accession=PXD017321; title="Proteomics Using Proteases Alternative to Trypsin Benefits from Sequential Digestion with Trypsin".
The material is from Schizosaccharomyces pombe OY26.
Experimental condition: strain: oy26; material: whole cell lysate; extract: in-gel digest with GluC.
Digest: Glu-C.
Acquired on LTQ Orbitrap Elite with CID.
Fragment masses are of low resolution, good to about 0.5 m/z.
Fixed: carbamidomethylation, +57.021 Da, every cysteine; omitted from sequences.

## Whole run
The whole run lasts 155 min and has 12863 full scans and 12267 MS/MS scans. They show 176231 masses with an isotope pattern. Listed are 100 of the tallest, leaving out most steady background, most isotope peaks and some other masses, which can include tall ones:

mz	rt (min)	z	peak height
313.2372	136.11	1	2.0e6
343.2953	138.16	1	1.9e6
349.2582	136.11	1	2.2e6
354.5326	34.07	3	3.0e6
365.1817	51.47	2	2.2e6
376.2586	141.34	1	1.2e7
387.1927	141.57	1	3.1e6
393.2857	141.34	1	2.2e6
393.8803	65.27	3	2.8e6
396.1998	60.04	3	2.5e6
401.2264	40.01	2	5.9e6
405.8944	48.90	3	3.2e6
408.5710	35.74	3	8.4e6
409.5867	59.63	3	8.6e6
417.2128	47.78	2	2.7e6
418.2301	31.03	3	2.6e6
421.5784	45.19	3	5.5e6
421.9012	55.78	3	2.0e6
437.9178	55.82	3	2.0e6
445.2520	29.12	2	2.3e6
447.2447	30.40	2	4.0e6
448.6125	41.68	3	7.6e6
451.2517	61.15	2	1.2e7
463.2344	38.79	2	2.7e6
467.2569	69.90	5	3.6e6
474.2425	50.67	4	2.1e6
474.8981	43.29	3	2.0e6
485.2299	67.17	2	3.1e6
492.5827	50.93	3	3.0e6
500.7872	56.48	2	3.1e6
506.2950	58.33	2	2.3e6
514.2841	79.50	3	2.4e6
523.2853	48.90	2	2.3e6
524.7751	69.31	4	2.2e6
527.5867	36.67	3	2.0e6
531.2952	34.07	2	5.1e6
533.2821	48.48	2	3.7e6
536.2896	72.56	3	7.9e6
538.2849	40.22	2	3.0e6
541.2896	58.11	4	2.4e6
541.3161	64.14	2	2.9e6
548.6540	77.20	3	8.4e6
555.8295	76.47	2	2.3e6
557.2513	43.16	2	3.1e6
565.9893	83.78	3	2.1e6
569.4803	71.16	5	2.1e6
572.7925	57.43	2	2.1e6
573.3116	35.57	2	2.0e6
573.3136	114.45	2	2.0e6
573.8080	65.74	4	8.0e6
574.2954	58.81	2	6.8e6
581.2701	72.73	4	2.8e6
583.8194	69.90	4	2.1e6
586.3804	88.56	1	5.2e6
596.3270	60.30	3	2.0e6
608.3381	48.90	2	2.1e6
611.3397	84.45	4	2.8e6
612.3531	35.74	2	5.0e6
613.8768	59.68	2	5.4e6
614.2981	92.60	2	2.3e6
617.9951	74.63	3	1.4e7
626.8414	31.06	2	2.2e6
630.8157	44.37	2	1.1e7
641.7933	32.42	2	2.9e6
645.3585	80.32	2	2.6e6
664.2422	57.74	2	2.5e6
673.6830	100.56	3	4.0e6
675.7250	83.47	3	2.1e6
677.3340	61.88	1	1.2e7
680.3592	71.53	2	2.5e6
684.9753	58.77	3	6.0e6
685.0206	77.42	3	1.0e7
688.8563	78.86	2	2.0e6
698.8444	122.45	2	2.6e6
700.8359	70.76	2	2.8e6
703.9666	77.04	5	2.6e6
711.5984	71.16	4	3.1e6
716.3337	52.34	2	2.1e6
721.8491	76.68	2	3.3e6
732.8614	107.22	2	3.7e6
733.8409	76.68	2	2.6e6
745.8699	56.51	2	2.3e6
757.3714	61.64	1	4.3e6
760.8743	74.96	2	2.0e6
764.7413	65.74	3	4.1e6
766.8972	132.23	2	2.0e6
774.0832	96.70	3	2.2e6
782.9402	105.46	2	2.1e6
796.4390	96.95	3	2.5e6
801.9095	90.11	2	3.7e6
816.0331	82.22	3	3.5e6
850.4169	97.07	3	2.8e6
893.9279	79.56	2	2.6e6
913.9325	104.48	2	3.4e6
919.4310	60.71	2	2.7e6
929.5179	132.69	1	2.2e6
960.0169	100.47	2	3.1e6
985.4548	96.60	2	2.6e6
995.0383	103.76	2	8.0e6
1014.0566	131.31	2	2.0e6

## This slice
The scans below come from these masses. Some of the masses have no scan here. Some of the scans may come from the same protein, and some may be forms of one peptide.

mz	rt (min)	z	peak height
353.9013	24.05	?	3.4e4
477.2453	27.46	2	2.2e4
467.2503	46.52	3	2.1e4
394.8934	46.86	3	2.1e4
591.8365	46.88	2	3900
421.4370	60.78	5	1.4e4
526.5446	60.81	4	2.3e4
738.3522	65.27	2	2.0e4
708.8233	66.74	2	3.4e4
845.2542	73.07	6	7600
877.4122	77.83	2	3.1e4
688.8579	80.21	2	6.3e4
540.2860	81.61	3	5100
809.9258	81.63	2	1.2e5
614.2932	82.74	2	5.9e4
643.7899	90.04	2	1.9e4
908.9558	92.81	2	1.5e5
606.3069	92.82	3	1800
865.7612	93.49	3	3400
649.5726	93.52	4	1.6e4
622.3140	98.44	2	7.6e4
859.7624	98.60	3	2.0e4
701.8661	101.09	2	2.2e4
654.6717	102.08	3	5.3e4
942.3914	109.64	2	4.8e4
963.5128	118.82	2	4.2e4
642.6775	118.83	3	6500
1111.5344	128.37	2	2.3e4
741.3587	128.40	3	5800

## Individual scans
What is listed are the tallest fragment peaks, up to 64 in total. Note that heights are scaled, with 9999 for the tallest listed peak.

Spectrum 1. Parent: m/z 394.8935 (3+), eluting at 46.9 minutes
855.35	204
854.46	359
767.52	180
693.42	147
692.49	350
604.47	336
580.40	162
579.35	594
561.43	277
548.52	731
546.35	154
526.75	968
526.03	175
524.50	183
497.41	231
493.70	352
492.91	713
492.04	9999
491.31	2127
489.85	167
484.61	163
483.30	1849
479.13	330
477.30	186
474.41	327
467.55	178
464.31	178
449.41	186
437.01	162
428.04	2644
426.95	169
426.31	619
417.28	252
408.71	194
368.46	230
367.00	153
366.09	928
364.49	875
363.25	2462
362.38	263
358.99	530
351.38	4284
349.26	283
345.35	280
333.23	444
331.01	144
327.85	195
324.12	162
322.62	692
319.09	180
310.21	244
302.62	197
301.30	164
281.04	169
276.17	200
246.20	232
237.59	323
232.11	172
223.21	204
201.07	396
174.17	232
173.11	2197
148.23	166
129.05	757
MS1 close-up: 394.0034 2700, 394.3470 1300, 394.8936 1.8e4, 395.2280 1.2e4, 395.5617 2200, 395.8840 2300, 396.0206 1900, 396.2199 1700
Leading candidate: SLKSYIKGRM
Confidence: 99%
Source protein: 3,4-dihydroxy-2-butanone 4-phosphate synthase (SPBC23E6.06c, O60181)
Labelled peaks:
| m/z | ion |
|---|---|
| 363.25 | y3 |
| 491.31 | y4 |
| 246.20 | y4++ |
| 604.47 | y5 |
| 854.46 | y7 |
| 428.04 | y7++ |
| 492.04 | y8++ |
| 548.52 | y9++ |
| 366.09 | y9+++ |
| 201.07 | b2 |
| 579.35 | b5 |
| 692.49 | b6 |
| 561.43 | b5-H2O |
| 173.11 | a2 |
| 580.40 | b5 M+1 |
| 693.42 | b6 M+1 |
| 855.35 | y7 M+1 |

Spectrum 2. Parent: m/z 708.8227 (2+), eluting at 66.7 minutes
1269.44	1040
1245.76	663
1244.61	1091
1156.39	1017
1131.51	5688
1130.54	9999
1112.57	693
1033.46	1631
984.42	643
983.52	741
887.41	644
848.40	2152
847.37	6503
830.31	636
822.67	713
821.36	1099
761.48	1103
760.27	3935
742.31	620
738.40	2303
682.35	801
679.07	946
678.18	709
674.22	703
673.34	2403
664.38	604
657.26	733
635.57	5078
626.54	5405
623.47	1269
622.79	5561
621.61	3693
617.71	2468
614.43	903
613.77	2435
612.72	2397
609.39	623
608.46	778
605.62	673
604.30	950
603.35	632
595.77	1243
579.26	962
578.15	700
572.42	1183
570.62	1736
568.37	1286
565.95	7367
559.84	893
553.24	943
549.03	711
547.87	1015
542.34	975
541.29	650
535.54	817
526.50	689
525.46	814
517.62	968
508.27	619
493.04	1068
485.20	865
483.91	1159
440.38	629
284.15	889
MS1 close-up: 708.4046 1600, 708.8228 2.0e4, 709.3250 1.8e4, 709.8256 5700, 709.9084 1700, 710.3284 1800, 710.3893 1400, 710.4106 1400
Leading candidate: ATNPWSSTSHSLE
Confidence: 99%
Source protein: General negative regulator of transcription subunit 2 (not2, P87240)
Labelled peaks:
| m/z | ion |
|---|---|
| 485.20 | y4 |
| 572.42 | y5 |
| 673.34 | y6 |
| 760.27 | y7 |
| 847.37 | y8 |
| 1033.46 | y9 |
| 1130.54 | y10 |
| 565.95 | y10++ |
| 1244.61 | y11 |
| 622.79 | y11++ |
| 657.26 | b6 |
| 1156.39 | b11 |
| 635.57 | b12++ |
| 742.31 | y7-H2O |
| 508.27 | y9-H2O++ |
| 1112.57 | y10-H2O |
| 664.38 | y12-H2O++ |
| 553.24 | b5-NH3 |
| 542.34 | a5 |
| 674.22 | y6 M+1 |
| 848.40 | y8 M+1 |
| 1131.51 | y10 M+1 |
| 1245.76 | y11 M+1 |

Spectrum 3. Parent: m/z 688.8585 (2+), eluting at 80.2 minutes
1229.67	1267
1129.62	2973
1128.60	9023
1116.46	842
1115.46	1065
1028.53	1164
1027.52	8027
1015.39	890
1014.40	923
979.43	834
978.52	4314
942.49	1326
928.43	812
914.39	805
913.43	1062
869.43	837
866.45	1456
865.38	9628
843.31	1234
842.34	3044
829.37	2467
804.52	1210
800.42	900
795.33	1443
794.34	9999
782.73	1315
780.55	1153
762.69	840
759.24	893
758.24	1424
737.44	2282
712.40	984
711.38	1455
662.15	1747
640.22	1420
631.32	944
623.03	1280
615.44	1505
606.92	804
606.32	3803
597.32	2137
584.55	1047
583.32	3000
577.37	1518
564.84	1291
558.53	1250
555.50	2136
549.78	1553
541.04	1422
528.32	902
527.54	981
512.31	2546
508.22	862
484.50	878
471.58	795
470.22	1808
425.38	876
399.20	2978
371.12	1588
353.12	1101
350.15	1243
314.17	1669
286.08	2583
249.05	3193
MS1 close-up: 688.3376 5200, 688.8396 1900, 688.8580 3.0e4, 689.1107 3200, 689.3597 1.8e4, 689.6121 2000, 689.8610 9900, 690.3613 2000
Leading candidate: GDLIIAGCKVTTE
Confidence: 99%
Source protein: 3,4-dihydroxy-2-butanone 4-phosphate synthase (SPBC23E6.06c, O60181)
Labelled peaks:
| m/z | ion |
|---|---|
| 249.05 | y2 |
| 350.15 | y3 |
| 577.37 | y5 |
| 737.44 | y6 |
| 794.34 | y7 |
| 865.38 | y8 |
| 978.52 | y9 |
| 286.08 | b3 |
| 399.20 | b4 |
| 512.31 | b5 |
| 583.32 | b6 |
| 640.22 | b7 |
| 800.42 | b8 |
| 928.43 | b9 |
| 1027.52 | b10 |
| 1128.60 | b11 |
| 1229.67 | b12 |
| 371.12 | a4 |
| 795.33 | y7 M+1 |
| 866.45 | y8 M+1 |
| 979.43 | y9 M+1 |
| 1028.53 | b10 M+1 |
| 1129.62 | b11 M+1 |

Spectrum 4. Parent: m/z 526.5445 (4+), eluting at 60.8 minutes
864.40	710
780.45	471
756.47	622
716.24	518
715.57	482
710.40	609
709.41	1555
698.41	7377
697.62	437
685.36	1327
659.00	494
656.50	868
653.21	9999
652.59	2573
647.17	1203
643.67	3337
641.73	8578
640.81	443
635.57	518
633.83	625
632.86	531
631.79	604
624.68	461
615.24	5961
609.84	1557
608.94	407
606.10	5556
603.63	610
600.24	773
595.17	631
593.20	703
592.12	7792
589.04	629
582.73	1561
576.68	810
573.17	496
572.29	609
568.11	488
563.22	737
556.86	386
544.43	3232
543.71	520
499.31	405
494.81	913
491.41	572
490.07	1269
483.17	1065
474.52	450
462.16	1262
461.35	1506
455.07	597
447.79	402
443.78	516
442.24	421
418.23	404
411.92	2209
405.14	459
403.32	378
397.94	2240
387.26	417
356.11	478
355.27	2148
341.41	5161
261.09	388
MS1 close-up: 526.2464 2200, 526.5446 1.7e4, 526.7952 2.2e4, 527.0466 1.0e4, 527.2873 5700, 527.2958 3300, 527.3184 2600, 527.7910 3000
Leading candidate: FNRPGHIVPLRARDGGVLE
Confidence: 99%
Source protein: 3,4-dihydroxy-2-butanone 4-phosphate synthase (SPBC23E6.06c, O60181)
Labelled peaks:
| m/z | ion |
|---|---|
| 261.09 | y2 |
| 592.12 | y11++ |
| 641.73 | y12++ |
| 698.41 | y13++ |
| 418.23 | b3 |
| 572.29 | b5 |
| 709.41 | b6 |
| 355.27 | b6++ |
| 411.92 | b7++ |
| 461.35 | b8++ |
| 615.24 | b17+++ |
| 710.40 | b6 M+1 |

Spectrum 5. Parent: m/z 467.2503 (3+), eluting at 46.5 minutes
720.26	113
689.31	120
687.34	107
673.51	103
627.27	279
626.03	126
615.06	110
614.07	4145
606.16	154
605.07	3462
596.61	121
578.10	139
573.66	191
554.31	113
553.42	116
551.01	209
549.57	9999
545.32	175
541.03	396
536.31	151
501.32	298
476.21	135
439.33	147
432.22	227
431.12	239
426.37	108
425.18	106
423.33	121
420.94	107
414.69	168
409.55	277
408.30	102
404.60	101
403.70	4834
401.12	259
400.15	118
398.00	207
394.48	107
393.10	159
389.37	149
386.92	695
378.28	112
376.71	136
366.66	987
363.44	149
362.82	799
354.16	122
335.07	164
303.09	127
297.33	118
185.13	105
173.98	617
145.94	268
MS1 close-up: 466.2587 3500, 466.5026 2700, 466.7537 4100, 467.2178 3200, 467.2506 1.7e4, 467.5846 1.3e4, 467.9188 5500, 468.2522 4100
Leading candidate: (+42.01)-MEPAQKKLRQE
Confidence: 99%
Source protein: Probable pre-mRNA-splicing factor ATP-dependent RNA helicase prp43 (prp43, O42945)
Labelled peaks:
| m/z | ion |
|---|---|
| 401.12 | y6++ |
| 549.57 | y9++ |
| 366.66 | y9+++ |
| 614.07 | y10++ |
| 173.98 | b1 |
| 605.07 | y10-H2O++ |
| 145.94 | a1 |

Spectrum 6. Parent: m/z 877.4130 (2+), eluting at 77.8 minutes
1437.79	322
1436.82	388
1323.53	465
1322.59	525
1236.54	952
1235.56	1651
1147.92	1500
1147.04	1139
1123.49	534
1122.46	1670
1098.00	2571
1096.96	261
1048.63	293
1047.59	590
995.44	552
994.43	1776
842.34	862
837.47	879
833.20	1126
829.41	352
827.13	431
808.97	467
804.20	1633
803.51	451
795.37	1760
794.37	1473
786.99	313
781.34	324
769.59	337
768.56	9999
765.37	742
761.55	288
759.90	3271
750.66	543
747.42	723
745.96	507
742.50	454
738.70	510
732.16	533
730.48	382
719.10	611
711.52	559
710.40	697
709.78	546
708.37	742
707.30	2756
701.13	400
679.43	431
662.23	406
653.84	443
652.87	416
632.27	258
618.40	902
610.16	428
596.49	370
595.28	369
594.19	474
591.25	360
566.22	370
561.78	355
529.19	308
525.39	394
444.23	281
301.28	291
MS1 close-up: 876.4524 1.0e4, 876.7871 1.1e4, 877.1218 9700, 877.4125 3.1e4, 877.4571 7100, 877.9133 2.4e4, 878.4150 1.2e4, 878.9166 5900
Leading candidate: RCNYLSAEQLSNVAE
Confidence: 99%
Source protein: SWR1 complex bromodomain subunit bdf1 (bdf1, Q9Y7N0)
Labelled peaks:
| m/z | ion |
|---|---|
| 632.27 | y6 |
| 1047.59 | y10 |
| 594.19 | b4 |
| 707.30 | b5 |
| 794.37 | b6 |
| 994.43 | b8 |
| 1122.46 | b9 |
| 1235.56 | b10 |
| 618.40 | b10++ |
| 1322.59 | b11 |
| 768.56 | b13++ |
| 804.20 | b14++ |
| 566.22 | a4 |
| 679.43 | a5 |
| 837.47 | a7 |
| 708.37 | b5 M+1 |
| 995.44 | b8 M+1 |
| 1048.63 | y10 M+1 |
| 1123.49 | b9 M+1 |
| 1236.54 | b10 M+1 |

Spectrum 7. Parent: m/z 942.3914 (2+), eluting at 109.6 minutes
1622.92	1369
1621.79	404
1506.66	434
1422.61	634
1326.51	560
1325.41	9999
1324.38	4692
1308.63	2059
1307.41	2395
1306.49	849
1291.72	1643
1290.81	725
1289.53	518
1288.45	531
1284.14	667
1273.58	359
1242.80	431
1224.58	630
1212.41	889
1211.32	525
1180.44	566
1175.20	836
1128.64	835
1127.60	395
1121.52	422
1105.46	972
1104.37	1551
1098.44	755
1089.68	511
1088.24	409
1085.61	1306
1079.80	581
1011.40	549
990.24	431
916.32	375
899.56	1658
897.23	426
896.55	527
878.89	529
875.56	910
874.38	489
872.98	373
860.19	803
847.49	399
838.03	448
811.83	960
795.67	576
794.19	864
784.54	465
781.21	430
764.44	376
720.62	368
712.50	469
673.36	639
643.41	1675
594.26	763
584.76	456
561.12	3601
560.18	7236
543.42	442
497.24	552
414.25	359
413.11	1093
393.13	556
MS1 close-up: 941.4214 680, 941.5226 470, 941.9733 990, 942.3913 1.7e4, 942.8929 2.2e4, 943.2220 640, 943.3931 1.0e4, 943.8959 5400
Leading candidate: FACTNWDDSNLPSLDE
Confidence: 90%
Source protein: Alkali-sensitive linkage protein 1 (asl1, Q09788)
Labelled peaks:
| m/z | ion |
|---|---|
| 560.18 | y5 |
| 673.36 | y6 |
| 874.38 | y8 |
| 1104.37 | y10 |
| 594.26 | b5 |
| 1211.32 | b10 |
| 1324.38 | b11 |
| 1621.79 | b14 |
| 1273.58 | y11-NH3 |
| 1306.49 | b11-H2O |
| 1307.41 | b11-NH3 |
| 561.12 | y5 M+1 |
| 1105.46 | y10 M+1 |

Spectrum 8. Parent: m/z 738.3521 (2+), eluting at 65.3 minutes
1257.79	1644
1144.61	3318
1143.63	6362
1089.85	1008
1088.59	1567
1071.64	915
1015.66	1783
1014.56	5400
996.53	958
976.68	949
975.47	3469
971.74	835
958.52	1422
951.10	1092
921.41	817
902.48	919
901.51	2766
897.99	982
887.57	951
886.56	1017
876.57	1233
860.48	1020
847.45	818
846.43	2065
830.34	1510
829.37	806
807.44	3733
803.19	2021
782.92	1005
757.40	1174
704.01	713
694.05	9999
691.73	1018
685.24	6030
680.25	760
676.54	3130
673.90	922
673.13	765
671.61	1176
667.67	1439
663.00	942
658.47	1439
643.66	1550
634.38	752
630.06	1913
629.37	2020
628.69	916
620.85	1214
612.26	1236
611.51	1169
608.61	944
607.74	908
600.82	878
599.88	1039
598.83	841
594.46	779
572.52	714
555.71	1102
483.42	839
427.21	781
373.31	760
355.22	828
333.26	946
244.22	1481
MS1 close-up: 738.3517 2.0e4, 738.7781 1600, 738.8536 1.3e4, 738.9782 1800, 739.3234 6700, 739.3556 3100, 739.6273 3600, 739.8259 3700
Leading candidate: ATSQLEDRIENEA
Confidence: 99%
Source protein: Chromatin structure-remodeling complex subunit snf21 (snf21, Q9UTN6)
Labelled peaks:
| m/z | ion |
|---|---|
| 333.26 | y3 |
| 846.43 | y7 |
| 975.47 | y8 |
| 1088.59 | y9 |
| 901.51 | b8 |
| 1014.56 | b9 |
| 1143.63 | b10 |
| 572.52 | b10++ |
| 1257.79 | b11 |
| 629.37 | b11++ |
| 829.37 | y7-NH3 |
| 612.26 | b6-H2O |
| 996.53 | b9-H2O |
| 694.05 | b12++ or y12-H2O++ |
| 847.45 | y7 M+1 |
| 902.48 | b8 M+1 |
| 1015.66 | b9 M+1 |
| 1144.61 | b10 M+1 |

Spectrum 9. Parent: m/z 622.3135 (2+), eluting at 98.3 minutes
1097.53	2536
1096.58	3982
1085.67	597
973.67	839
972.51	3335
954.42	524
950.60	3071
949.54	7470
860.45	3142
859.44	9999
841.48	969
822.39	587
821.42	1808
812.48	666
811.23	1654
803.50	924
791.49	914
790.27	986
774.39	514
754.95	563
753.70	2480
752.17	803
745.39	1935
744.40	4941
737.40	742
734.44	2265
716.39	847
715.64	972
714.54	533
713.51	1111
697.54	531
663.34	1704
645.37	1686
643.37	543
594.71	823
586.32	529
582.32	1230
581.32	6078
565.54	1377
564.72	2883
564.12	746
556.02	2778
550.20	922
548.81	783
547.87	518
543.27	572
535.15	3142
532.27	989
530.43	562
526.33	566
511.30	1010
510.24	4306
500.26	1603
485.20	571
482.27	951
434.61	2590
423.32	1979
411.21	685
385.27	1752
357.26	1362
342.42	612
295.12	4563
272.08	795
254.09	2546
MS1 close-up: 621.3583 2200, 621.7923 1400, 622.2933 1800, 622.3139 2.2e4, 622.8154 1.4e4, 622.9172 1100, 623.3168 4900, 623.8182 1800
Leading candidate: ASLIDYASKFE
Confidence: 99%
Source protein: Histidinol dehydrogenase (his2, Q9P777)
Labelled peaks:
| m/z | ion |
|---|---|
| 295.12 | y2 |
| 423.32 | y3 |
| 510.24 | y4 |
| 581.32 | y5 |
| 744.40 | y6 |
| 859.44 | y7 |
| 972.51 | y8 |
| 1085.67 | y9 |
| 543.27 | y9++ |
| 272.08 | b3 |
| 385.27 | b4 |
| 500.26 | b5 |
| 663.34 | b6 |
| 734.44 | b7 |
| 821.42 | b8 |
| 949.54 | b9 |
| 1096.58 | b10 |
| 548.81 | b10++ |
| 954.42 | y8-H2O |
| 254.09 | b3-H2O |
| 482.27 | b5-H2O |
| 645.37 | b6-H2O |
| 716.39 | b7-H2O |
| 803.50 | b8-H2O |
| 357.26 | a4 |
| 511.30 | y4 M+1 |
| 582.32 | y5 M+1 |
| 745.39 | y6 M+1 |
| 822.39 | b8 M+1 |
| 860.45 | y7 M+1 |
| 950.60 | b9 M+1 |
| 973.67 | y8 M+1 |
| 1097.53 | b10 M+1 |

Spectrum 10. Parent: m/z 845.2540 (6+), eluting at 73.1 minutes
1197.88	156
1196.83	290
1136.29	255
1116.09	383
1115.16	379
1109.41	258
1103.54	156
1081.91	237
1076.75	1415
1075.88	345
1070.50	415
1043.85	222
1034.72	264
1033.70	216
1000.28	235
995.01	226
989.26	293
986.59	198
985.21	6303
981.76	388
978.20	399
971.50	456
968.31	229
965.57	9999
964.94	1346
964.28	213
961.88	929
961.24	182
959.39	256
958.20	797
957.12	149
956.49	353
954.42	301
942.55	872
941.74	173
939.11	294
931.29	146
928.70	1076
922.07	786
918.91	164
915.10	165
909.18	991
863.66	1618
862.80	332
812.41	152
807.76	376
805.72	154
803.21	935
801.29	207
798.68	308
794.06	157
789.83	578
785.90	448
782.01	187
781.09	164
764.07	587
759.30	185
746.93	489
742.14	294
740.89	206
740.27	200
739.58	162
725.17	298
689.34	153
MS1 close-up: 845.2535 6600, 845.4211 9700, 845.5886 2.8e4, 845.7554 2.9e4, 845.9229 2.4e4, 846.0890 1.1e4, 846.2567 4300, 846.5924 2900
Leading candidate: no reliable match

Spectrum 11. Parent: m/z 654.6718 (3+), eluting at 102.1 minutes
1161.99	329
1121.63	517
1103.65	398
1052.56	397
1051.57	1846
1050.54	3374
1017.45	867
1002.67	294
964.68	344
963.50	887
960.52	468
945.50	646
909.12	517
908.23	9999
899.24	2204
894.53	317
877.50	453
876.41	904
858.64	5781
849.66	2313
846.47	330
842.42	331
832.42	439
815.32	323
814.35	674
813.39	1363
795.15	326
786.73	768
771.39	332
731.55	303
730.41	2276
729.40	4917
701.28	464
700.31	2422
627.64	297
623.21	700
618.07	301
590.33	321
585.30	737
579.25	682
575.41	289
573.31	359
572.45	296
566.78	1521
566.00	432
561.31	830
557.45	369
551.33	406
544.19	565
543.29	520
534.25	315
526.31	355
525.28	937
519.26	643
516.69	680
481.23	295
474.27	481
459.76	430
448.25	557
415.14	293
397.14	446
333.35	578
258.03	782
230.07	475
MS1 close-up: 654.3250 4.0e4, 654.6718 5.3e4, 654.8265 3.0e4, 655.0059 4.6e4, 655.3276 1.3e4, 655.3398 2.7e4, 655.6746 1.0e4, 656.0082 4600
Leading candidate: VKTLMTSALGFLDGHGSVE
Confidence: 99%
Source protein: Alkali-sensitive linkage protein 1 (asl1, Q09788)
Labelled peaks:
| m/z | ion |
|---|---|
| 585.30 | y6 |
| 700.31 | y7 |
| 813.39 | y8 |
| 960.52 | y9 |
| 1017.45 | y10 |
| 573.31 | b5 |
| 832.42 | b8 |
| 945.50 | b9 |
| 1002.67 | b10 |
| 575.41 | b11++ |
| 858.64 | b17++ |
| 908.23 | b18++ |
| 849.66 | b17-H2O++ |
| 899.24 | b18-H2O++ |
| 701.28 | y7 M+1 |
| 814.35 | y8 M+1 |

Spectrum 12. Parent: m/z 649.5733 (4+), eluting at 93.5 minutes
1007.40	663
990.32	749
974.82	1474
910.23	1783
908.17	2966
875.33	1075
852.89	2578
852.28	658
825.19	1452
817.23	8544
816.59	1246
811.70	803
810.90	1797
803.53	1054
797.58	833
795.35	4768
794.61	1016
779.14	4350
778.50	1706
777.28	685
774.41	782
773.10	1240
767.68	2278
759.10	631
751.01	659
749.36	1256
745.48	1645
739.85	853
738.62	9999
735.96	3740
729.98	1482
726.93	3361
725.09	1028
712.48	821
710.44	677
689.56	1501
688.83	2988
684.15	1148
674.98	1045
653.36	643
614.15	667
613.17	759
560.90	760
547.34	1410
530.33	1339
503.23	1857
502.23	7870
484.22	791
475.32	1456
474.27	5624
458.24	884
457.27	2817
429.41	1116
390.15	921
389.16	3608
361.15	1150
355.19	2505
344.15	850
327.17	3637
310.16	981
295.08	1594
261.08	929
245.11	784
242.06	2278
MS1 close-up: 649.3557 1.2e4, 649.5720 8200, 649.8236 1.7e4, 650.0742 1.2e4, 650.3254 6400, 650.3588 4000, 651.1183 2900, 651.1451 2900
Leading candidate: AVNDFRDGKFLIVLDDETRENE
Confidence: 99%
Source protein: 3,4-dihydroxy-2-butanone 4-phosphate synthase (SPBC23E6.06c, O60181)
Labelled peaks:
| m/z | ion |
|---|---|
| 777.28 | y6 |
| 389.16 | y6++ |
| 1007.40 | y8 |
| 560.90 | y9++ |
| 502.23 | b9++ |
| 688.83 | b12++ |
| 738.62 | b13++ |
| 795.35 | b14++ |
| 910.23 | b16++ |
| 974.82 | b17++ |
| 735.96 | b19+++ |
| 779.14 | b20+++ |
| 817.23 | b21+++ |
| 245.11 | y2-NH3 |
| 990.32 | y8-NH3 |
| 547.34 | y4 or b5 |
| 875.33 | b8 or y7-NH3 |

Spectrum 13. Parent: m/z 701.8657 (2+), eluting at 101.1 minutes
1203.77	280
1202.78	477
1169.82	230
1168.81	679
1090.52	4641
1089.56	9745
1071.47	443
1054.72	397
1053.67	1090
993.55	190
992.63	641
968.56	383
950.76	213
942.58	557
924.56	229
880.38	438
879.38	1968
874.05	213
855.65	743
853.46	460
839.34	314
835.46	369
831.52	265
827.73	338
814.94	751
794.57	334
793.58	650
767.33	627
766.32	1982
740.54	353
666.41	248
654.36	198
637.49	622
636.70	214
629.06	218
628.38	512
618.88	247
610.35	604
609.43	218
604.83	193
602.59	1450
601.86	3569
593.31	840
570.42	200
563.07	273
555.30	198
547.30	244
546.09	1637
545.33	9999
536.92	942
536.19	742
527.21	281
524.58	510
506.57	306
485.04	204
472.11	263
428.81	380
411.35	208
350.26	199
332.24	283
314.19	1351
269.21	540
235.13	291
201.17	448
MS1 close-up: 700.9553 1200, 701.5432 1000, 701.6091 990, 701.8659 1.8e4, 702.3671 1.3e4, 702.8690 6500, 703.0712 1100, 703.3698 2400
Leading candidate: SLLPIIRMEDSE
Confidence: 99%
Source protein: General negative regulator of transcription subunit 2 (not2, P87240)
Labelled peaks:
| m/z | ion |
|---|---|
| 235.13 | y2 |
| 350.26 | y3 |
| 610.35 | y5 |
| 766.32 | y6 |
| 879.38 | y7 |
| 992.63 | y8 |
| 1089.56 | y9 |
| 545.33 | y9++ |
| 1202.78 | y10 |
| 601.86 | y10++ |
| 201.17 | b2 |
| 314.19 | b3 |
| 411.35 | b4 |
| 524.58 | b5 |
| 637.49 | b6 |
| 793.58 | b7 |
| 924.56 | b8 |
| 1053.67 | b9 |
| 1168.81 | b10 |
| 332.24 | y3-H2O |
| 1071.47 | y9-H2O |
| 767.33 | y6 M+1 |
| 794.57 | b7 M+1 |
| 880.38 | y7 M+1 |
| 993.55 | y8 M+1 |
| 1054.72 | b9 M+1 |
| 1090.52 | y9 M+1 |
| 1169.82 | b10 M+1 |
| 1203.77 | y10 M+1 |

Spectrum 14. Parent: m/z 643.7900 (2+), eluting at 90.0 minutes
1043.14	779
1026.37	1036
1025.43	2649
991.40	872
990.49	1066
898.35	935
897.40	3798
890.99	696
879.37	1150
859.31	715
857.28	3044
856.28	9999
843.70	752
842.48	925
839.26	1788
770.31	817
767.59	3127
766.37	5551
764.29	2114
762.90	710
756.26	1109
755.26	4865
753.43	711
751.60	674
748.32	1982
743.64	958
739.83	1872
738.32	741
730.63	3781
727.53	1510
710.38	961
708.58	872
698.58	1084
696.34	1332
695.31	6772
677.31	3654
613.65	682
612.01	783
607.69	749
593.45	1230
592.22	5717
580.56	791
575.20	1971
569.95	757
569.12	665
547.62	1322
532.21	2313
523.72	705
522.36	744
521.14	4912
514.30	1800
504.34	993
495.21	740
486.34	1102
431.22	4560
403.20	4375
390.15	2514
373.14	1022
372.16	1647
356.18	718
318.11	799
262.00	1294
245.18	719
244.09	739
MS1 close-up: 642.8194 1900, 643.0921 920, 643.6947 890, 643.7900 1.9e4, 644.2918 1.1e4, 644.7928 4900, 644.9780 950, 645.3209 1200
Leading candidate: YGPITYAMQNE
Confidence: 99%
Source protein: SWR1 complex bromodomain subunit bdf1 (bdf1, Q9Y7N0)
Labelled peaks:
| m/z | ion |
|---|---|
| 262.00 | y2 |
| 390.15 | y3 |
| 521.14 | y4 |
| 592.22 | y5 |
| 755.26 | y6 |
| 856.28 | y7 |
| 318.11 | b3 |
| 431.22 | b4 |
| 532.21 | b5 |
| 695.31 | b6 |
| 766.37 | b7 |
| 897.40 | b8 |
| 1025.43 | b9 |
| 244.09 | y2-H2O |
| 372.16 | y3-H2O |
| 575.20 | y5-NH3 |
| 839.26 | y7-NH3 |
| 514.30 | b5-H2O |
| 677.31 | b6-H2O |
| 748.32 | b7-H2O |
| 879.37 | b8-H2O |
| 403.20 | a4 |
| 696.34 | b6 M+1 |
| 756.26 | y6 M+1 |
| 857.28 | y7 M+1 |
| 898.35 | b8 M+1 |
| 1026.37 | b9 M+1 |

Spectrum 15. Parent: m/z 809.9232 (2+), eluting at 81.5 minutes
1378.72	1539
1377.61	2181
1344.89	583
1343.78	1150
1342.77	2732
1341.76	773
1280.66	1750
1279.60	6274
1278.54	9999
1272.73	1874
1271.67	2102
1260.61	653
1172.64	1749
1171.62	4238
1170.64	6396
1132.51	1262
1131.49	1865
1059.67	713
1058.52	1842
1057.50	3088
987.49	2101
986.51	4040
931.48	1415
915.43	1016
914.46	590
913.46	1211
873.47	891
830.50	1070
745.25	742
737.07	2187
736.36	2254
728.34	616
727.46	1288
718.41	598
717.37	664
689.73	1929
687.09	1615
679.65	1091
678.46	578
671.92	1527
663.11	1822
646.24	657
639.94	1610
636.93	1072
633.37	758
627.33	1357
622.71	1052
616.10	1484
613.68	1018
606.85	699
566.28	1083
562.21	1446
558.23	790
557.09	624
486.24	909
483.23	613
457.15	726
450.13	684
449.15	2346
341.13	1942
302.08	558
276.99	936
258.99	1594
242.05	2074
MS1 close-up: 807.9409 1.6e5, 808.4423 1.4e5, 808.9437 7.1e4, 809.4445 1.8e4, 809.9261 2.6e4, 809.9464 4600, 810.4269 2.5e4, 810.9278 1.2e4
Leading candidate: IQVPSYRAAALTAEE
Confidence: 99%
Source protein: Histidinol dehydrogenase (his2, Q9P777)
Labelled peaks:
| m/z | ion |
|---|---|
| 276.99 | y2 |
| 449.15 | y4 |
| 562.21 | y5 |
| 633.37 | y6 |
| 931.48 | y9 |
| 1278.54 | y12 |
| 639.94 | y12++ |
| 1377.61 | y13 |
| 242.05 | b2 |
| 341.13 | b3 |
| 915.43 | b8 |
| 986.51 | b9 |
| 1057.50 | b10 |
| 1170.64 | b11 |
| 1271.67 | b12 |
| 1342.77 | b13 |
| 671.92 | b13++ |
| 736.36 | b14++ |
| 258.99 | y2-H2O |
| 913.46 | y9-H2O |
| 457.15 | y9-H2O++ |
| 1260.61 | y12-H2O |
| 450.13 | y4 M+1 |
| 987.49 | b9 M+1 |
| 1058.52 | b10 M+1 |
| 1171.62 | b11 M+1 |
| 1272.73 | b12 M+1 |
| 1279.60 | y12 M+1 |
| 1343.78 | b13 M+1 |
| 1378.72 | y13 M+1 |

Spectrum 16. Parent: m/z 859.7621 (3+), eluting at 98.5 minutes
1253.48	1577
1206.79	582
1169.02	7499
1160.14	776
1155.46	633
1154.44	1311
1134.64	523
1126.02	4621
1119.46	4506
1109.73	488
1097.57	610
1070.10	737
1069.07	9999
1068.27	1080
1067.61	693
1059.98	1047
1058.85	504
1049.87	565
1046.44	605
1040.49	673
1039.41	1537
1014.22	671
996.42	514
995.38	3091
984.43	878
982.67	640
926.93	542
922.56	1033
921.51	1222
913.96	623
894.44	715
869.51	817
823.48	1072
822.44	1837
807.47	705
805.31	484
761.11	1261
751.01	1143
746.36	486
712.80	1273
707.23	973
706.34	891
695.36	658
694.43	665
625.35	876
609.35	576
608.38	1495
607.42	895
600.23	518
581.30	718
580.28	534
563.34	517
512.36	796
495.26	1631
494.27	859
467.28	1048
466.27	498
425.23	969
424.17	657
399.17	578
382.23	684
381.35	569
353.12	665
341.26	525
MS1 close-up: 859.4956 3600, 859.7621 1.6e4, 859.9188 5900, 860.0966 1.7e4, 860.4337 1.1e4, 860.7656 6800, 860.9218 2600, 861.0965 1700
Leading candidate: QIVTPWDVKGSIVDGEEKGIDYE
Confidence: 90%
Source protein: Tryptophan--tRNA ligase, cytoplasmic (wrs1, Q09692)
Labelled peaks:
| m/z | ion |
|---|---|
| 1039.41 | y9 |
| 1154.44 | y10 |
| 1253.48 | y11 |
| 869.51 | y16++ |
| 926.93 | y17++ |
| 1119.46 | y20++ |
| 1169.02 | y21++ |
| 341.26 | b3 |
| 706.34 | y6-H2O |
| 424.17 | b4-H2O |
| 425.23 | b4-NH3 |
| 822.44 | b7-H2O |
| 921.51 | b8-H2O |
| 761.11 | b14-H2O++ |
| 712.80 | y19+++ or b13++ |
| 1059.98 | y19-NH3++ or y19-H2O++ |
| 823.48 | b7-H2O M+1 |
| 1040.49 | y9 M+1 |
| 1155.46 | y10 M+1 |

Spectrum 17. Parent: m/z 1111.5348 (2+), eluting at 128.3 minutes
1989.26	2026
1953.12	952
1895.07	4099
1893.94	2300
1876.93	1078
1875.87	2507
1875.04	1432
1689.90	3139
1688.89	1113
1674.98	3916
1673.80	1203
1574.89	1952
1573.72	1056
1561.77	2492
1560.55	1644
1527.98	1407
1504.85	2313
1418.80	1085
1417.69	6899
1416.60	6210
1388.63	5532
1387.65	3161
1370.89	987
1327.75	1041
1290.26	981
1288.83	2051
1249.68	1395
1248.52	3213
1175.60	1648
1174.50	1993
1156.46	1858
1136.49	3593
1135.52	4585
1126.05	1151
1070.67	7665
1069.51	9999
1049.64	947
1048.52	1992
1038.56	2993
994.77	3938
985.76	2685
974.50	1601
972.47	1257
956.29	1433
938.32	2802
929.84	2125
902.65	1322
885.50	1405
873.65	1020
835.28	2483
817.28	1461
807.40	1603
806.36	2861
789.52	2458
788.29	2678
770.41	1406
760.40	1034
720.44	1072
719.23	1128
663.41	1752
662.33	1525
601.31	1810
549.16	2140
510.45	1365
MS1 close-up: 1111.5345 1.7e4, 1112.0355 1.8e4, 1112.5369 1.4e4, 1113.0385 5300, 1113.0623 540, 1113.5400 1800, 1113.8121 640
Leading candidate: SGAIGYLGSPAISNVGEDWLSE
Confidence: 99%
Source protein: Alkali-sensitive linkage protein 1 (asl1, Q09788)
Labelled peaks:
| m/z | ion |
|---|---|
| 835.28 | y7 |
| 1048.52 | y9 |
| 1135.52 | y10 |
| 1248.52 | y11 |
| 1416.60 | y13 |
| 1560.55 | y15 |
| 1673.80 | y16 |
| 1893.94 | y18 |
| 549.16 | b6 |
| 662.33 | b7 |
| 719.23 | b8 |
| 806.36 | b9 |
| 974.50 | b11 |
| 1174.50 | b13 |
| 1387.65 | b15 |
| 1573.72 | b17 |
| 1688.89 | b18 |
| 817.28 | y7-H2O |
| 1875.87 | y18-H2O |
| 788.29 | b9-H2O |
| 885.50 | b10-H2O |
| 1069.51 | b12-H2O |
| 1156.46 | b13-H2O |
| 807.40 | b9 M+1 |
| 1049.64 | y9 M+1 |
| 1070.67 | b12-H2O M+1 |
| 1136.49 | y10 M+1 |
| 1175.60 | b13 M+1 |
| 1249.68 | y11 M+1 |
| 1417.69 | y13 M+1 |
| 1876.93 | y18-H2O M+1 |

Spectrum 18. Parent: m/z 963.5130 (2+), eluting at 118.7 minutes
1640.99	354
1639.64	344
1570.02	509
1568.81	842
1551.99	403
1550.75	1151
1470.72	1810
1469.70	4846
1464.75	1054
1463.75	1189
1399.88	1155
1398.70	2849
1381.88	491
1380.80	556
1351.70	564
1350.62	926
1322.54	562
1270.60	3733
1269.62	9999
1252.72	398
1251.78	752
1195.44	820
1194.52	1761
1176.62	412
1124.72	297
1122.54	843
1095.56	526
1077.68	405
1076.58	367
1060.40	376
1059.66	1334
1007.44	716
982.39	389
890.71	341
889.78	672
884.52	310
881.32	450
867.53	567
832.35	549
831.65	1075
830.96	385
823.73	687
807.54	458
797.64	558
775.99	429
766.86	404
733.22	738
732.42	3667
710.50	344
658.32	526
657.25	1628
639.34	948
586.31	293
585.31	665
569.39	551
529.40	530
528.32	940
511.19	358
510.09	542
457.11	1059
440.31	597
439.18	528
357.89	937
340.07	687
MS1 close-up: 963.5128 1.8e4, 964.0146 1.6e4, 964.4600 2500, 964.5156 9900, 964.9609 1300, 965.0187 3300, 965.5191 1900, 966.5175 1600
Leading candidate: SAQAVAEPLDLVRLSLDE
Confidence: 99%
Source protein: LSM complex subunit lsm3 (lsm3, Q9Y7M4)
Labelled peaks:
| m/z | ion |
|---|---|
| 732.42 | y6 |
| 831.65 | y7 |
| 1059.66 | y9 |
| 1269.62 | y11 |
| 1398.70 | y12 |
| 1469.70 | y13 |
| 1568.81 | y14 |
| 884.52 | y16++ |
| 357.89 | b4 |
| 457.11 | b5 |
| 528.32 | b6 |
| 657.25 | b7 |
| 867.53 | b9 |
| 982.39 | b10 |
| 1095.56 | b11 |
| 1194.52 | b12 |
| 1350.62 | b13 |
| 1463.75 | b14 |
| 1550.75 | b15 |
| 1251.78 | y11-H2O |
| 1380.80 | y12-H2O |
| 340.07 | b4-H2O |
| 439.18 | b5-H2O |
| 440.31 | b5-NH3 |
| 510.09 | b6-H2O |
| 639.34 | b7-H2O |
| 1077.68 | b11-H2O |
| 1176.62 | b12-H2O |
| 658.32 | b7 M+1 |
| 733.22 | y6 M+1 |
| 1195.44 | b12 M+1 |
| 1270.60 | y11 M+1 |
| 1351.70 | b13 M+1 |
| 1381.88 | y12-H2O M+1 |
| 1399.88 | y12 M+1 |
| 1464.75 | b14 M+1 |
| 1470.72 | y13 M+1 |

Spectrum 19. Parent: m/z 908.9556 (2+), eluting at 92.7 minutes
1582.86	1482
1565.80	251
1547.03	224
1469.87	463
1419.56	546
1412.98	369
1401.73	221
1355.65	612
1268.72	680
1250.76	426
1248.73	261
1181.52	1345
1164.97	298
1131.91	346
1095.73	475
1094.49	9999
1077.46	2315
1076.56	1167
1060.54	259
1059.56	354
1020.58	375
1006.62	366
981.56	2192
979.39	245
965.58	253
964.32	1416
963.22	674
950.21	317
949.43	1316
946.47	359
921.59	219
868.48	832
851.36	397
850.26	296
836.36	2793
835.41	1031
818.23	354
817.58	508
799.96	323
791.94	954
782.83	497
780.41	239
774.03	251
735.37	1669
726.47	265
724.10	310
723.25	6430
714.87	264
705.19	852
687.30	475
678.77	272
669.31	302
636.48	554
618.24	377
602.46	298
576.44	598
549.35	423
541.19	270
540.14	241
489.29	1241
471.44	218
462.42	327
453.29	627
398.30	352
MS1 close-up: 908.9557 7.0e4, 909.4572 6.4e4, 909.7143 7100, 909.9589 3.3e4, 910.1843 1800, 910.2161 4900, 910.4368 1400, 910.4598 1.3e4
Leading candidate: LGAGVGNNNALISSSGGLSE
Confidence: 99%
Source protein: Alkali-sensitive linkage protein 1 (asl1, Q09788)
Labelled peaks:
| m/z | ion |
|---|---|
| 549.35 | y6 |
| 723.25 | y8 |
| 836.36 | y9 |
| 949.43 | y10 |
| 1020.58 | y11 |
| 1248.73 | y13 |
| 1419.56 | y15 |
| 398.30 | b5 |
| 868.48 | b10 |
| 981.56 | b11 |
| 1094.49 | b12 |
| 1181.52 | b13 |
| 1268.72 | b14 |
| 1355.65 | b15 |
| 1469.87 | b17 |
| 1582.86 | b18 |
| 618.24 | y7-H2O |
| 705.19 | y8-H2O |
| 1401.73 | y15-H2O |
| 780.41 | b9-NH3 |
| 850.26 | b10-H2O |
| 851.36 | b10-NH3 |
| 964.32 | b11-NH3 |
| 1076.56 | b12-H2O |
| 1077.46 | b12-NH3 |
| 1565.80 | b18-NH3 |
| 541.19 | a7 |
| 724.10 | y8 M+1 |

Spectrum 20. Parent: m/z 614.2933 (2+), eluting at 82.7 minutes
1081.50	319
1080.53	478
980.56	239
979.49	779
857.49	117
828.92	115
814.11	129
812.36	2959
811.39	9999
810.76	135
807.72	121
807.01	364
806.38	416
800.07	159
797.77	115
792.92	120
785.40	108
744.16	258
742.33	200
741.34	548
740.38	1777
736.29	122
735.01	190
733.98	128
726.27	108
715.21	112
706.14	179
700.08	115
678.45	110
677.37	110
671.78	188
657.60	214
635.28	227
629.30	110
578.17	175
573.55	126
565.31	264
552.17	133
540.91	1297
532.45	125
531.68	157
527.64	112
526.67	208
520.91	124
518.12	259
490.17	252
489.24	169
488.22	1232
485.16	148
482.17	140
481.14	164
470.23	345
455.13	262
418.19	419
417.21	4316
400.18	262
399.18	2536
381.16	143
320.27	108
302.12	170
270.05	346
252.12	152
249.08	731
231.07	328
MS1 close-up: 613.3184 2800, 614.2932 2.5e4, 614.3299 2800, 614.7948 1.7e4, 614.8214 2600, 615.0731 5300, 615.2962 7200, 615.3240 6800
Leading candidate: RYSWFAPATE
Confidence: 99%
Source protein: Alkali-sensitive linkage protein 1 (asl1, Q09788)
Labelled peaks:
| m/z | ion |
|---|---|
| 249.08 | y2 |
| 417.21 | y4 |
| 488.22 | y5 |
| 635.28 | y6 |
| 740.38 | b5 |
| 811.39 | b6 |
| 979.49 | b8 |
| 1080.53 | b9 |
| 540.91 | b9++ |
| 231.07 | y2-H2O |
| 399.18 | y4-H2O |
| 470.23 | y5-H2O |
| 565.31 | a4 |
| 418.19 | y4 M+1 |
| 489.24 | y5 M+1 |
| 741.34 | b5 M+1 |
| 812.36 | b6 M+1 |
| 980.56 | b8 M+1 |
| 1081.50 | b9 M+1 |

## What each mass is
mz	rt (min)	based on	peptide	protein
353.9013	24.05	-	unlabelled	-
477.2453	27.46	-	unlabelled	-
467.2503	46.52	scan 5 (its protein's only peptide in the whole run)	(+42.01)-MEPAQKKLRQE	prp43 (rests on one peptide)
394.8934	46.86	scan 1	SLKSYIKGRM	SPBC23E6.06c
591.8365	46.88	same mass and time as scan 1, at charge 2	SLKSYIKGRM	SPBC23E6.06c
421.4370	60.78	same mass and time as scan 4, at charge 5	FNRPGHIVPLRARDGGVLE	SPBC23E6.06c
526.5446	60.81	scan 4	FNRPGHIVPLRARDGGVLE	SPBC23E6.06c
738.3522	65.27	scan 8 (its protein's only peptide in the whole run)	ATSQLEDRIENEA	snf21 (rests on one peptide)
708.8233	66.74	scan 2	ATNPWSSTSHSLE	not2
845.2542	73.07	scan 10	unlabelled	-
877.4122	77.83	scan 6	RCNYLSAEQLSNVAE	bdf1
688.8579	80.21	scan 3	GDLIIAGCKVTTE	SPBC23E6.06c
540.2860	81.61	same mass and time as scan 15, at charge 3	IQVPSYRAAALTAEE	his2
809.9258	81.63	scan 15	IQVPSYRAAALTAEE	his2
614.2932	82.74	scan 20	RYSWFAPATE	asl1
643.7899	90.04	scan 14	YGPITYAMQNE	bdf1
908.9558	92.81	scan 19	LGAGVGNNNALISSSGGLSE	asl1
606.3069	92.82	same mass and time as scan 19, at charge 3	LGAGVGNNNALISSSGGLSE	asl1
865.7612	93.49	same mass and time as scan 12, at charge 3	AVNDFRDGKFLIVLDDETRENE	SPBC23E6.06c
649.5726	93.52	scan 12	AVNDFRDGKFLIVLDDETRENE	SPBC23E6.06c
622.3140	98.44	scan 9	ASLIDYASKFE	his2
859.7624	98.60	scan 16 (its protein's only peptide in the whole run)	QIVTPWDVKGSIVDGEEKGIDYE	wrs1 (rests on one peptide)
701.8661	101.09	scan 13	SLLPIIRMEDSE	not2
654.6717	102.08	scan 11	VKTLMTSALGFLDGHGSVE	asl1
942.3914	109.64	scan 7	FACTNWDDSNLPSLDE	asl1
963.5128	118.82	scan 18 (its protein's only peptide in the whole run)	SAQAVAEPLDLVRLSLDE	lsm3 (rests on one peptide)
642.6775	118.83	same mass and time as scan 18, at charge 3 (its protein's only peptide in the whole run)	SAQAVAEPLDLVRLSLDE	lsm3 (rests on one peptide)
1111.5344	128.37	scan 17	SGAIGYLGSPAISNVGEDWLSE	asl1
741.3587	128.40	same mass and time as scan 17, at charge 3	SGAIGYLGSPAISNVGEDWLSE	asl1

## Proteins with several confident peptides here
- Scans 1, 3, 4 and 12: 4 peptides of 3,4-dihydroxy-2-butanone 4-phosphate synthase (SPBC23E6.06c, O60181). These scans cover residues 8-42, 121-139 and 195-204 of its 204 residues.
- Scans 2 and 13: 2 peptides of General negative regulator of transcription subunit 2 (not2, P87240). These scans cover residues 32-44 and 134-145 of its 306 residues.
- Scans 6 and 14: 2 peptides of SWR1 complex bromodomain subunit bdf1 (bdf1, Q9Y7N0). These scans cover residues 437-447 and 451-465 of its 578 residues.
- Scans 7, 11, 17, 19 and 20: 5 peptides of Alkali-sensitive linkage protein 1 (asl1, Q09788). These scans cover residues 394-415 and 459-523 of its 530 residues.
- Scans 9 and 15: 2 peptides of Histidinol dehydrogenase (his2, Q9P777). These scans cover residues 6-20 and 52-62 of its 439 residues.